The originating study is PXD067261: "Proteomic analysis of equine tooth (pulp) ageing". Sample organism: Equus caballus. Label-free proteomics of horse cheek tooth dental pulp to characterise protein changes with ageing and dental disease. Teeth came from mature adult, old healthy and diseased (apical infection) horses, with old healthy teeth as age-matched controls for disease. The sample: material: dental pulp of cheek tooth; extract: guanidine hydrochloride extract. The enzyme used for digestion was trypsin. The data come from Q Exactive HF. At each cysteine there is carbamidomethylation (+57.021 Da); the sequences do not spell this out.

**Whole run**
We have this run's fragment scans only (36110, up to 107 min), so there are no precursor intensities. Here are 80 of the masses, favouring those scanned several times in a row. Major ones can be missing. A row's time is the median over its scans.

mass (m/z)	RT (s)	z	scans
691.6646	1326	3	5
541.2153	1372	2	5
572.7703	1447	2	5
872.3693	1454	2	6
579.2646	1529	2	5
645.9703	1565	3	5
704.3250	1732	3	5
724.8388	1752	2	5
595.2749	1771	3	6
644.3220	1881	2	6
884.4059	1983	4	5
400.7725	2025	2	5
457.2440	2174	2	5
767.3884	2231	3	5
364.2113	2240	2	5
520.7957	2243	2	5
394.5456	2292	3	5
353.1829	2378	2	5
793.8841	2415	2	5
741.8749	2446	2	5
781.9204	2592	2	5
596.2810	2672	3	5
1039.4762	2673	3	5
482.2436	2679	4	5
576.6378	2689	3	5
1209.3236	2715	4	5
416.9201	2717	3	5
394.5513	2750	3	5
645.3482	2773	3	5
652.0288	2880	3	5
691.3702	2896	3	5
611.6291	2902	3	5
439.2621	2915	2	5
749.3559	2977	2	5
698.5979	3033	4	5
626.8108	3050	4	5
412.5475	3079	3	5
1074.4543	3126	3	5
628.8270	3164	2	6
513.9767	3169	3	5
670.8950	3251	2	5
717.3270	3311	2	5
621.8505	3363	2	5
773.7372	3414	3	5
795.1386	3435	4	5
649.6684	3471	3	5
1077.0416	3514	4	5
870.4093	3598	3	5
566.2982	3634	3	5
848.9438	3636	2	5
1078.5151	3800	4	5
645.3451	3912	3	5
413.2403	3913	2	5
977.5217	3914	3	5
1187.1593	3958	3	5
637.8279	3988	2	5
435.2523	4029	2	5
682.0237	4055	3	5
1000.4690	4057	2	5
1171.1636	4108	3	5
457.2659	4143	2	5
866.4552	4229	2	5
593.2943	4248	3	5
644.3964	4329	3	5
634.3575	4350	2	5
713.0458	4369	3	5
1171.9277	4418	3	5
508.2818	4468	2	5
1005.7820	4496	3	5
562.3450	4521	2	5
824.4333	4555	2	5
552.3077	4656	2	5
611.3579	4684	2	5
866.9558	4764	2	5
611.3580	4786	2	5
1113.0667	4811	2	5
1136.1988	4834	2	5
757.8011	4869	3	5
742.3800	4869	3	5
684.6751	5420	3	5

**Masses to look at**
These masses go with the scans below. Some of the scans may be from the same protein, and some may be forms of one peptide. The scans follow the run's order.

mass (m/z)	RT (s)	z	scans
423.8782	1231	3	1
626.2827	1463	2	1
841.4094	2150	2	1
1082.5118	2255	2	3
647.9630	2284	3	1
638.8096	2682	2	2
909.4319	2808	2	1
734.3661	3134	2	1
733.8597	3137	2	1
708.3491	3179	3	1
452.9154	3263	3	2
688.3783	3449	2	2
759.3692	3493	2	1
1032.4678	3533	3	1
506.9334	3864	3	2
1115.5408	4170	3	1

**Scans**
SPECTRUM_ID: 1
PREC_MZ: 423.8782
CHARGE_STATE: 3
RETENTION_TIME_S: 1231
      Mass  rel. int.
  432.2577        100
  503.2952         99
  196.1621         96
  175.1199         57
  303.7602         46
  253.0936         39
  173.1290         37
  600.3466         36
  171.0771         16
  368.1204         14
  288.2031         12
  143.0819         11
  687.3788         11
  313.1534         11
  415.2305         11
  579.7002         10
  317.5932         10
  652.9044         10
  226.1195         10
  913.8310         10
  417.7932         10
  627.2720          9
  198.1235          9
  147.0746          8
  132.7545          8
Explained peaks:
175.12  y1
198.12  b2-H2O
226.12  internal PAG
253.09  internal DH
288.20  y2
313.15  b3-H2O
368.12  internal DHD
415.23  y4-NH3
432.26  y4
503.30  y5
600.35  y6
687.38  y7
Peptide: SKDHDSPAGSIR 99%
From: ATPase inhibitor, mitochondrial (ATP5IF1, F6ZXT0)

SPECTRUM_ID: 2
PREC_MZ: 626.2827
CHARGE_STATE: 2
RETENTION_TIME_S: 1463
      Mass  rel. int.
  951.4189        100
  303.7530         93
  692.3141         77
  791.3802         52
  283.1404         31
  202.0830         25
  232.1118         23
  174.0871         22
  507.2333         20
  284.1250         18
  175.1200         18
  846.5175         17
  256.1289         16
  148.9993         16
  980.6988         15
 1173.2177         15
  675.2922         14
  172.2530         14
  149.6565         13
Explained peaks:
174.09  a2
175.12  y1
202.08  b2
283.14  b3-H2O
284.13  b3-NH3
507.23  y4
675.29  y6-NH3
692.31  y6
791.38  y7
951.42  y8
Peptide: NSVCVNAATCR 99%
From: Adhesion G protein-coupled receptor E5 (ADGRE5, F6T9B3)

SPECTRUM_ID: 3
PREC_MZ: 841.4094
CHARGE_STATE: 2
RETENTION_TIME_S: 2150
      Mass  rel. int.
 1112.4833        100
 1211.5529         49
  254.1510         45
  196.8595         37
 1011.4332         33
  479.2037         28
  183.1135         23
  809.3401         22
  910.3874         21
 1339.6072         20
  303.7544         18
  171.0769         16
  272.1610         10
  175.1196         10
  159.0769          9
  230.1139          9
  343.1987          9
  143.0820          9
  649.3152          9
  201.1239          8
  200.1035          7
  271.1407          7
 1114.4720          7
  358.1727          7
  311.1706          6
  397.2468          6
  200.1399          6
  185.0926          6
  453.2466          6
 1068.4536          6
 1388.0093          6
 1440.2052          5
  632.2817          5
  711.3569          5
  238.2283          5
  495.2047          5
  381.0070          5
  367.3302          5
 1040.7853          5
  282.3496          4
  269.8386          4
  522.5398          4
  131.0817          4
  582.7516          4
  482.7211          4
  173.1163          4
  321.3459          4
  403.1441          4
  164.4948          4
Explained peaks:
131.08  internal SA-CO
143.08  internal AA
159.08  internal SA
175.12  y1
183.11  b2-H2O
200.10  internal AQ
201.12  b2
230.11  internal SAA
254.15  b3-H2O
271.14  internal AAQ
272.16  b3
343.20  b4
358.17  internal SAAQ
453.25  b5-H2O
479.20  y4
632.28  y6-NH3
649.32  y6
809.34  y7
910.39  y8
1011.43  y9
1112.48  y10
1211.55  y11
1339.61  y12
Peptide: LSAAQVTTTCAVGSCR 99%
From: AIG1-type G domain-containing protein (A0A3Q2HZS5)

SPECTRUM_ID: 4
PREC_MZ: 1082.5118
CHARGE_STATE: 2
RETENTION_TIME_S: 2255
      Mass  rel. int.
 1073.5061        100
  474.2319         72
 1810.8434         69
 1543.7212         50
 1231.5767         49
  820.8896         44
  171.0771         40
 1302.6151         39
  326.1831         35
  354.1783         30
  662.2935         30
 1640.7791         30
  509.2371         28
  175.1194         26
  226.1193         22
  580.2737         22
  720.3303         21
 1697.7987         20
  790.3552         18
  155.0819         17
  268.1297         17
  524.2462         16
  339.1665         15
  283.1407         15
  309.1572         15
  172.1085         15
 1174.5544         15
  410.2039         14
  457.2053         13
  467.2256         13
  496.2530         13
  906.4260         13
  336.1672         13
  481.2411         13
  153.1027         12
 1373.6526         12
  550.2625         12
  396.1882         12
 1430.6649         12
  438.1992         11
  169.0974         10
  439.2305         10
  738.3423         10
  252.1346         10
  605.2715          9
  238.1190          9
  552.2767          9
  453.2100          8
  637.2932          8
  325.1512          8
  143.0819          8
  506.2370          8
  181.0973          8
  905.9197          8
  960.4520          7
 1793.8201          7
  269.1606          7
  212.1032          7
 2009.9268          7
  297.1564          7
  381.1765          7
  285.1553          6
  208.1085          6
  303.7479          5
Explained peaks: none
Peptide: unassigned

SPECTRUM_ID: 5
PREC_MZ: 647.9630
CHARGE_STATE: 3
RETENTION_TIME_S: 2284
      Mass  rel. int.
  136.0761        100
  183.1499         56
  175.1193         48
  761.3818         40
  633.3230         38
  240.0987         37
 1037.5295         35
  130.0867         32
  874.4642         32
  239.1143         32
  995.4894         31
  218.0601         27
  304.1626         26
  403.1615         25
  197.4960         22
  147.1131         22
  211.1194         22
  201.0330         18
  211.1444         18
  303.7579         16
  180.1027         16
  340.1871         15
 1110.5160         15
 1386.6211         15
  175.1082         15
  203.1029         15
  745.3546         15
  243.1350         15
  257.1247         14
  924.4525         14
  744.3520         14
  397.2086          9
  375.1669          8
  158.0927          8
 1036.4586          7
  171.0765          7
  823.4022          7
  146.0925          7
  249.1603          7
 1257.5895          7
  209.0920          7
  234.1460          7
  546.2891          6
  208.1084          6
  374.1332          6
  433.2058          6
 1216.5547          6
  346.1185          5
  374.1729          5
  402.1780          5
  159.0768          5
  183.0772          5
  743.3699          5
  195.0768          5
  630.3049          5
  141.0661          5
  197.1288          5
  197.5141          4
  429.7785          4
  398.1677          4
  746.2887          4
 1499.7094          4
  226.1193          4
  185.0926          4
Explained peaks:
130.09  y1-NH3
136.08  imm Y
147.11  y1
218.06  b2
340.19  internal PIE
346.12  b3
823.40  y7
924.45  y8
995.49  y9
1110.52  y10
1257.59  y11
1386.62  y12
1499.71  y13
Peptide: GCQPIEFDATGNRDYAK 99%
From: Integrin alpha-V (FAM171B, A0A5F5PGU3)

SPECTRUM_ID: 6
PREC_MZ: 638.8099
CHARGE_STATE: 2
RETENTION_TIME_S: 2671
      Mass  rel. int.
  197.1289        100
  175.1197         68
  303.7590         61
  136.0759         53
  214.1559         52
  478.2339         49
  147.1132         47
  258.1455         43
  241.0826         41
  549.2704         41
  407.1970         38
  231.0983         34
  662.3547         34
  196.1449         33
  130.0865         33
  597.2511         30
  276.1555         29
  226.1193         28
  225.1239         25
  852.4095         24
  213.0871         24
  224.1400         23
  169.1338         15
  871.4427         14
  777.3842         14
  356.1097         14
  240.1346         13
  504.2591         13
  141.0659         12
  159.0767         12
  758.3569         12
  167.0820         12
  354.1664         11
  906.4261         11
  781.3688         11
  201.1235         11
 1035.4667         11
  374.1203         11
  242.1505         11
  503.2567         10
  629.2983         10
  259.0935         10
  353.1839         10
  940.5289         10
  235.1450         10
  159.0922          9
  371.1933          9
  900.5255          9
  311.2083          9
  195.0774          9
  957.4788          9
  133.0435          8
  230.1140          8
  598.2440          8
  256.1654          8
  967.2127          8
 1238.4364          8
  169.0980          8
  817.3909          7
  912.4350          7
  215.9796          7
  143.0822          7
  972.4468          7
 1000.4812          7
Explained peaks:
130.09  y1-NH3
147.11  y1
214.16  a2
224.14  b2-H2O
225.12  b2-NH3
242.15  b2
256.17  internal LAA
258.15  y2-H2O
276.16  y2
353.18  b3-H2O
354.17  b3-NH3
356.11  internal EDE-H2O
371.19  b3
374.12  internal EDE
407.20  y3
478.23  y4
549.27  y5
597.25  b5-H2O
662.35  y6
781.37  b7-H2O
852.41  b8-H2O
906.43  y8
1035.47  y9
Peptide: QLEDELAAMQ(deam)K 98%
From: Nucleoporin 210 like (TPM3, A0A5F5PGV6)

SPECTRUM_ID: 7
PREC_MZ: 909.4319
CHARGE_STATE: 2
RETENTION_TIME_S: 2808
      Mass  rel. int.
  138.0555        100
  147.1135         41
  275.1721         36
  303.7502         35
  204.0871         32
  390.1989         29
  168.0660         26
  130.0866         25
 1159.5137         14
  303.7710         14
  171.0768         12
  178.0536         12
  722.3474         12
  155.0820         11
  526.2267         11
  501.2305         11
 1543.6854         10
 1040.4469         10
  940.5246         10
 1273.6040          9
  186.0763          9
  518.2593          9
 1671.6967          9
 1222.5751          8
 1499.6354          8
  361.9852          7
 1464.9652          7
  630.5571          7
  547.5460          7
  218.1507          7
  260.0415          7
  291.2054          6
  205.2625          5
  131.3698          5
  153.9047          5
Explained peaks:
130.09  y1-NH3
147.11  y1
218.15  y2
275.17  y3
390.20  y4
501.23  y5-NH3
518.26  y5
526.23  b4
722.35  b6
1040.45  b9
1543.69  b13
Peptide: (pyro)-QEREPVGTCFLQDGAK 99%
From: Integrin alpha-V (FAM171B, A0A5F5PGU3)

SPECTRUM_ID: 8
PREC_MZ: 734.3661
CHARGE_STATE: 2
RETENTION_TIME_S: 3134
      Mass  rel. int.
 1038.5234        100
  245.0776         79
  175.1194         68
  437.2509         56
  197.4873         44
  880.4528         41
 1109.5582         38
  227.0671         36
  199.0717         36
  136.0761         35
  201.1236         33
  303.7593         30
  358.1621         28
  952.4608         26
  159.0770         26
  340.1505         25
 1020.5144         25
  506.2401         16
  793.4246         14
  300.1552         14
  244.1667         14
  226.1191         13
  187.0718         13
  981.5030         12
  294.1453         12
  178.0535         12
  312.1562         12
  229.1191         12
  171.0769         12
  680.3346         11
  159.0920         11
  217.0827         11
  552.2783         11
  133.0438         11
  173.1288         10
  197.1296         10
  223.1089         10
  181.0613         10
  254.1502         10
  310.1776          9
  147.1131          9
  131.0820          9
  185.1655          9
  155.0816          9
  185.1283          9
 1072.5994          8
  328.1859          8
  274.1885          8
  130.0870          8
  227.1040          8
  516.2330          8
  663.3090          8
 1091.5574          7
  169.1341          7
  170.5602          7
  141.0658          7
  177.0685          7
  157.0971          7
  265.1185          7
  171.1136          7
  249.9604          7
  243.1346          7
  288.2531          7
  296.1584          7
Explained peaks:
131.08  internal GT-CO
136.08  imm Y
141.07  internal GT-H2O
159.08  internal GT
173.13  internal SL-CO
175.12  y1
185.13  internal LA
201.12  internal SL
217.08  a2
227.07  b2-H2O
229.12  internal DL
245.08  b2
274.19  y2
300.16  internal DLA
340.15  b3-H2O
358.16  b3
437.25  y3
552.28  y4
663.31  y5-NH3
680.33  y5
793.42  y6
880.45  y7
981.50  y8
1020.51  y9-H2O
1038.52  y9
1091.56  y10-H2O
1109.56  y10
Peptide: EDLAGTSLQDYVR as its M+1 isotope 99%
From: AIG1-type G domain-containing protein (A0A3Q2HZS5)

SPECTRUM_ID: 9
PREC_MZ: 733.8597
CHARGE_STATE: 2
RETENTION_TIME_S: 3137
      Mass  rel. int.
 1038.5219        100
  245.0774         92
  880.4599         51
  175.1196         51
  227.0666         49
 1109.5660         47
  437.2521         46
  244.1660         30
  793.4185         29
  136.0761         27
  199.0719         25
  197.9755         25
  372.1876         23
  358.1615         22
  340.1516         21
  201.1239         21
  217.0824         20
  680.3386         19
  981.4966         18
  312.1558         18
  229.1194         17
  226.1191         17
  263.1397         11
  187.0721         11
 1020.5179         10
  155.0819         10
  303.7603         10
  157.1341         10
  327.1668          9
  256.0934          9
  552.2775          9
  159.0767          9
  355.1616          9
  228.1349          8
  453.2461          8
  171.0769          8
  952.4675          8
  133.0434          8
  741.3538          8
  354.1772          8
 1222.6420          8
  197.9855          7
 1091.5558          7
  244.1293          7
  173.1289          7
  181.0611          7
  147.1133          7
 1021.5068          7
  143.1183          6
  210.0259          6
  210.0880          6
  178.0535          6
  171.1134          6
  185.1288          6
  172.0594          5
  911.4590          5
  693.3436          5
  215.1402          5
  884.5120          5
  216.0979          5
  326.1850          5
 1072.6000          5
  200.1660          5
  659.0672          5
Explained peaks:
136.08  imm Y
157.13  internal LA-CO
159.08  internal GT
173.13  internal SL-CO
175.12  y1
185.13  internal LA
201.12  internal SL
217.08  a2
227.07  b2-H2O
229.12  internal DL
245.08  b2
263.14  internal YV
340.15  b3-H2O
358.16  b3
437.25  y3
552.28  y4
680.34  y5
793.42  y6
880.46  y7
981.50  y8
1020.52  y9-H2O
1021.51  y9-NH3
1038.52  y9
1091.56  y10-H2O
1109.57  y10
1222.64  y11
Peptide: EDLAGTSLQDYVR 99%
From: AIG1-type G domain-containing protein (A0A3Q2HZS5)

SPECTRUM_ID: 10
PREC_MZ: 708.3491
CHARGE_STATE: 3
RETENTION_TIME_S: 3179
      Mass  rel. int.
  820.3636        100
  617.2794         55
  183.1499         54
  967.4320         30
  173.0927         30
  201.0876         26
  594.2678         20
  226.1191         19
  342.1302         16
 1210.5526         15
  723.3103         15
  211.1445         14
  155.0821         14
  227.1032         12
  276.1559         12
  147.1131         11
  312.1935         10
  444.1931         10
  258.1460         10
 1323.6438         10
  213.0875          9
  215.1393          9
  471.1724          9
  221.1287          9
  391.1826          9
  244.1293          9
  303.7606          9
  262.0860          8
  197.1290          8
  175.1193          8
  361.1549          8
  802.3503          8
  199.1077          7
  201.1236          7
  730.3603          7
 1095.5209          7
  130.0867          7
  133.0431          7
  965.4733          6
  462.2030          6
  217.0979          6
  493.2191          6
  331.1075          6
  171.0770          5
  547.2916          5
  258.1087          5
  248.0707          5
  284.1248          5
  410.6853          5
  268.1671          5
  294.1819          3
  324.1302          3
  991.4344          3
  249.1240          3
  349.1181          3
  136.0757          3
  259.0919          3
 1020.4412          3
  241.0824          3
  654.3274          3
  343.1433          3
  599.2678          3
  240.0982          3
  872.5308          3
Explained peaks:
133.04  imm C(cam)
175.12  y1
226.12  b3
294.18  internal PIT-H2O
312.19  internal PIT
331.11  internal TCS-H2O
343.14  internal CSL-H2O
349.12  internal TCS
361.15  internal CSL
410.69  y7²⁺
462.20  internal ITCS
493.22  y4
594.27  y5
723.31  y6
802.35  y7-H2O
820.36  y7
967.43  y8
1095.52  y9
1210.55  y10
1323.64  y11
Peptide: GAPITCSLLDKFPETTGCR 98%
From: Aspartyl/asparaginyl beta-hydroxylase (ASPH, A0A3Q2LSJ6)
Apparently also in the isolation window: AETFTFHADICTLPEDEK [z=3] - y1 147.11, b2 201.09, y2 276.16, y3 391.18, y5 617.28, y6 730.36, b9 1020.44

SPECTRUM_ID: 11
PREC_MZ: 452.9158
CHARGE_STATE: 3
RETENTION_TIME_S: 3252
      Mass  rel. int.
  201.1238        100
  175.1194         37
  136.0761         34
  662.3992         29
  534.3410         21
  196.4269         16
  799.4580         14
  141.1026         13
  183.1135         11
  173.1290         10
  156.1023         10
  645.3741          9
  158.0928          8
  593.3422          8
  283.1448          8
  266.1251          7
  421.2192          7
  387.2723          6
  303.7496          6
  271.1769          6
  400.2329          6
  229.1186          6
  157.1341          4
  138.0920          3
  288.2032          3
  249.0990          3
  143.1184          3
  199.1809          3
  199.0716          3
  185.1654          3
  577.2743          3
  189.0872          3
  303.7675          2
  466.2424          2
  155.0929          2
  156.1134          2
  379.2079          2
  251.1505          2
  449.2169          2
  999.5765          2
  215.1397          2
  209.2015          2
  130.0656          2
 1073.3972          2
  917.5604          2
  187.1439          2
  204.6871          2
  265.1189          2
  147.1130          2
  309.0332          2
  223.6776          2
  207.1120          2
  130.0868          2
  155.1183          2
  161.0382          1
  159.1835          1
Explained peaks:
158.09  y1-NH3
175.12  y1
201.12  a2
229.12  b2
251.15  internal LH
266.13  internal HQ
271.18  y2-NH3
288.20  y2
379.21  internal LHQ
387.27  y3
400.23  y6²⁺
466.24  internal SLHQ
534.34  y4
645.37  y5-NH3
662.40  y5
799.46  y6
999.58  y8
Peptide: DLESLHQFVLR 99%
From: Thioredoxin domain-containing protein 5 (TXNDC5, F7CZH3)

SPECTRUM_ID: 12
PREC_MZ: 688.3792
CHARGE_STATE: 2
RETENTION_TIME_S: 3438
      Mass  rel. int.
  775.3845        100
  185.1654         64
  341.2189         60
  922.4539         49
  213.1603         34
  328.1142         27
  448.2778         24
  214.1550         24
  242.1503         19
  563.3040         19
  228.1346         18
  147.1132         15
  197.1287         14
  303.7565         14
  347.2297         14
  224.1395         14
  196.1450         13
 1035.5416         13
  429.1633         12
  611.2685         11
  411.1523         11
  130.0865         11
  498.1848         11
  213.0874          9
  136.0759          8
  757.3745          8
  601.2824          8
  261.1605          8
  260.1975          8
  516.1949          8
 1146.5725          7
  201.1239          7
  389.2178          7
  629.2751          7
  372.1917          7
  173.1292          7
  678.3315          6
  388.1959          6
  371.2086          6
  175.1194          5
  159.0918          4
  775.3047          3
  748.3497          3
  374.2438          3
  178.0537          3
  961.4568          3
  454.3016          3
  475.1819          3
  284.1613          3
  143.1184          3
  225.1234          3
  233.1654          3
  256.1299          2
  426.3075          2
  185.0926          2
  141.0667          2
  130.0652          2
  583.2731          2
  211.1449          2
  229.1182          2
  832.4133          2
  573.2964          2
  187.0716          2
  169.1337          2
Explained peaks:
130.09  y1-NH3
147.11  y1
173.13  internal SL-CO
185.09  internal PD-CO
185.17  a2
201.12  internal SL
213.09  internal PD
213.16  b2
214.16  internal QL-CO
228.13  internal VQ
233.17  internal LF-CO
242.15  internal QL
260.20  y2
261.16  internal LF
328.11  internal PDD
341.22  b3
347.23  y3
388.20  y7²⁺
389.22  internal QLF
426.31  a4
429.16  internal PDDT
448.28  y4
454.30  b4
475.18  internal FPDD
516.19  internal PDDTS
563.30  y5
573.30  y10-H2O²⁺
629.28  internal PDDTSL
678.33  y6
757.37  y7-H2O
775.38  y7
922.45  y8
1035.54  y9
1146.57  y10-NH3
Peptide: LVQLFPDDTSLK 99%
From: Aspartyl/asparaginyl beta-hydroxylase (ASPH, A0A3Q2LSJ6)

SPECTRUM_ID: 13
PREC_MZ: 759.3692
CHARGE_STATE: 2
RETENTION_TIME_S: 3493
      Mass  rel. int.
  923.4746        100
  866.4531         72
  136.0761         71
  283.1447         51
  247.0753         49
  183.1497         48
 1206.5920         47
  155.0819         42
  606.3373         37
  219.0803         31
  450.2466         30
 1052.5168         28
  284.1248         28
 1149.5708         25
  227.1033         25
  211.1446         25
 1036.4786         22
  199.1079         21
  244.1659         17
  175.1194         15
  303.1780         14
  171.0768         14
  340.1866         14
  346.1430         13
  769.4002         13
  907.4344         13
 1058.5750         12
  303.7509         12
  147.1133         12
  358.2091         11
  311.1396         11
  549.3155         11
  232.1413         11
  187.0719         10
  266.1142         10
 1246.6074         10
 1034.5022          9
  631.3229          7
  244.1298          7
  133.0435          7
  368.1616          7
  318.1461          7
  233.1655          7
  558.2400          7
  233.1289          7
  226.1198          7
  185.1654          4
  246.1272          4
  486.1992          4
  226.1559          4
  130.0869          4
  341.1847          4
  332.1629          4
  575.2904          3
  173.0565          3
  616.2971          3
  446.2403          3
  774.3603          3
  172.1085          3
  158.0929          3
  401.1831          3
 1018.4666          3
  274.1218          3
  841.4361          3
Explained peaks:
130.09  y1-NH3
133.04  imm C(cam)
147.11  y1
173.06  b2
226.16  y2-H2O
244.13  a3
244.17  y2
341.18  y3-NH3
358.21  y3
575.29  y9²⁺
631.32  y5
907.43  y7
1018.47  y8-H2O
1036.48  y8
1149.57  y9
1246.61  y10
Peptide: DGVPLEFECINPK 90%
From: Copine-2 (CPNE2, A0A9L0SJC9)
Apparently also in the isolation window: FYGPEGPYGVFAGR [z=2] - y1 175.12, y2 232.14, y3 303.18, b2 311.14, b3 368.16, y4 450.25, y5 549.32, y6 606.34, y7 769.40, y8 866.45, y9 923.47, y10 1052.52, y12 1206.59

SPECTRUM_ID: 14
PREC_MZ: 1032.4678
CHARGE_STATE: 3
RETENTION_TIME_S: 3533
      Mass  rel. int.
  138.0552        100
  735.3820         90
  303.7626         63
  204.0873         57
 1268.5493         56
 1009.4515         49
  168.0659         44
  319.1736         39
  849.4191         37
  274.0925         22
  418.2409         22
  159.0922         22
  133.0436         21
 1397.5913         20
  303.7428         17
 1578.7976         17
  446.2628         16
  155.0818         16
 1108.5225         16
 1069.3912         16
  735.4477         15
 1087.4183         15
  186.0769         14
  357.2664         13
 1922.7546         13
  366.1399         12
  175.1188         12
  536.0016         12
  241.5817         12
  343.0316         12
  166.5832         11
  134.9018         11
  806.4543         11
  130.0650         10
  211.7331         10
Explained peaks:
133.04  imm C(cam)
155.08  internal PG
175.12  y1
319.17  y3
418.24  y4
735.38  y7
849.42  y8
1009.45  y9
1087.42  b9
1108.52  y10
1268.55  y11
1397.59  y12
Peptide: QFASSCYQDPGTLQLECVCNPGYVGSR as its M+2 isotope 90%
From: Laminin subunit beta-1 (LAMB1, A0A9L0TN67)

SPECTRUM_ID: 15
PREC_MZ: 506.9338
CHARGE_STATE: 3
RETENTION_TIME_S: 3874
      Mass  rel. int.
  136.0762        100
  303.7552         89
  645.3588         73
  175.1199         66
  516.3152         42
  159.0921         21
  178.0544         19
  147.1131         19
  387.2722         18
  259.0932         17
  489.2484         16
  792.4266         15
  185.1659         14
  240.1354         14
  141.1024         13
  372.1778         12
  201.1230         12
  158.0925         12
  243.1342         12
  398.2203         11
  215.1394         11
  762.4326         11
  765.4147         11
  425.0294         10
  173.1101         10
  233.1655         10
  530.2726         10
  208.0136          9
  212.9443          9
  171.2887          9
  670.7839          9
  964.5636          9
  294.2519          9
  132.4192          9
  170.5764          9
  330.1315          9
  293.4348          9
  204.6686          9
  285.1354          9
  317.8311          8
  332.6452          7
Explained peaks:
158.09  y1-NH3
175.12  y1
215.14  a2
243.13  b2
330.13  internal EEA
372.18  b3
387.27  y3
516.32  y4
530.27  y9-NH3²⁺
645.36  y5
792.43  y6
Peptide: IEEAVNAFEELVR 99%
From: Aspartyl/asparaginyl beta-hydroxylase (ASPH, A0A3Q2LSJ6)

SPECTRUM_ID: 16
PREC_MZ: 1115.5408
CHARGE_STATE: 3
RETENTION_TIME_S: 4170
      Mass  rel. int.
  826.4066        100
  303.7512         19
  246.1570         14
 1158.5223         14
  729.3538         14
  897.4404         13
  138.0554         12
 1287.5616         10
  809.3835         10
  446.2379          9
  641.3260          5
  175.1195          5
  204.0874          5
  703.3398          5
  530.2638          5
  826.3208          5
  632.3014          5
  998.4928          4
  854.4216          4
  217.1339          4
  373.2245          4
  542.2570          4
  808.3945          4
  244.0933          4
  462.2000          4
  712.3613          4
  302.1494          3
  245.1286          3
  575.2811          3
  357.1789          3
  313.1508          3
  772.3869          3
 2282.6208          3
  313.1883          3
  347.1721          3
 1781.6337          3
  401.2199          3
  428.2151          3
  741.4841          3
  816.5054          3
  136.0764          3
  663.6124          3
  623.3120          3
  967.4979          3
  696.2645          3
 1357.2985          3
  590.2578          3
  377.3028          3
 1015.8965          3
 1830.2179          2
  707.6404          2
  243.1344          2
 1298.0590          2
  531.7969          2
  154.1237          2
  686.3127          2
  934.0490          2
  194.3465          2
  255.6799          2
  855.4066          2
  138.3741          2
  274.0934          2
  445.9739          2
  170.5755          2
Explained peaks:
175.12  y1
217.13  internal PF-CO
243.13  internal EL
244.09  b3
245.13  internal PF
246.16  y2
302.15  internal PFG
313.15  internal PAGS
313.19  internal QAL
347.17  internal FQA
401.22  internal PFGV
446.24  y4
462.20  internal ADFQ
530.26  internal PFGVE
575.28  y5
590.26  b6
632.30  y6
686.31  b7-NH3
703.34  b7
729.35  y7
808.39  y8-H2O
809.38  y8-NH3
826.41  y8
897.44  y9
998.49  y10
1158.52  y11
1287.56  y12
Peptide: GADFQALPAGSSAAVAPFGVELECTAPPGEAEAR as its M+1 isotope 90%
From: Thrombomodulin (THBD, F6PNE7)

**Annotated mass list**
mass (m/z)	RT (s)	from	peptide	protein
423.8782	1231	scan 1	SKDHDSPAGSIR	ATP5IF1
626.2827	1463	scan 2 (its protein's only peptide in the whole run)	NSVCVNAATCR	ADGRE5 (rests on one peptide)
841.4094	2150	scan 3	LSAAQVTTTCAVGSCR	AIG1-type G domain-containing protein (A0A3Q2HZS5)
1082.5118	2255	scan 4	not assigned	-
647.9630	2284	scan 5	GCQPIEFDATGNRDYAK	FAM171B
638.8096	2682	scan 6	QLEDELAAMQ(deam)K	TPM3
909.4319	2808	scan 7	(pyro)-QEREPVGTCFLQDGAK	FAM171B
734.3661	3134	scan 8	EDLAGTSLQDYVR as its M+1 isotope	AIG1-type G domain-containing protein (A0A3Q2HZS5)
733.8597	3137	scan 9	EDLAGTSLQDYVR	AIG1-type G domain-containing protein (A0A3Q2HZS5)
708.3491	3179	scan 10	GAPITCSLLDKFPETTGCR	ASPH
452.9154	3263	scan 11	DLESLHQFVLR	TXNDC5
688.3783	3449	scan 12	LVQLFPDDTSLK	ASPH
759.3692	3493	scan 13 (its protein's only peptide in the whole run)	DGVPLEFECINPK	CPNE2 (rests on one peptide)
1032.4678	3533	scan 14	QFASSCYQDPGTLQLECVCNPGYVGSR as its M+2 isotope	LAMB1
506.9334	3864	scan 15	IEEAVNAFEELVR	ASPH
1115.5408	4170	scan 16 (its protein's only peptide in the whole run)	GADFQALPAGSSAAVAPFGVELECTAPPGEAEAR as its M+1 isotope	THBD (rests on one peptide)

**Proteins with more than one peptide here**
- Scans 3, 8 and 9: 2 peptides of AIG1-type G domain-containing protein (A0A3Q2HZS5). These scans cover residues 136-151 and 234-246 of its 385 residues.
- Scans 5 and 7: 2 peptides of Integrin alpha-V (FAM171B, A0A5F5PGU3). These scans cover residues 96-112 and 150-165 of its 1011 residues.
- Scans 10, 12 and 15: 3 peptides of Aspartyl/asparaginyl beta-hydroxylase (ASPH, A0A3Q2LSJ6). These scans cover residues 363-375, 452-463 and 649-667 of its 784 residues.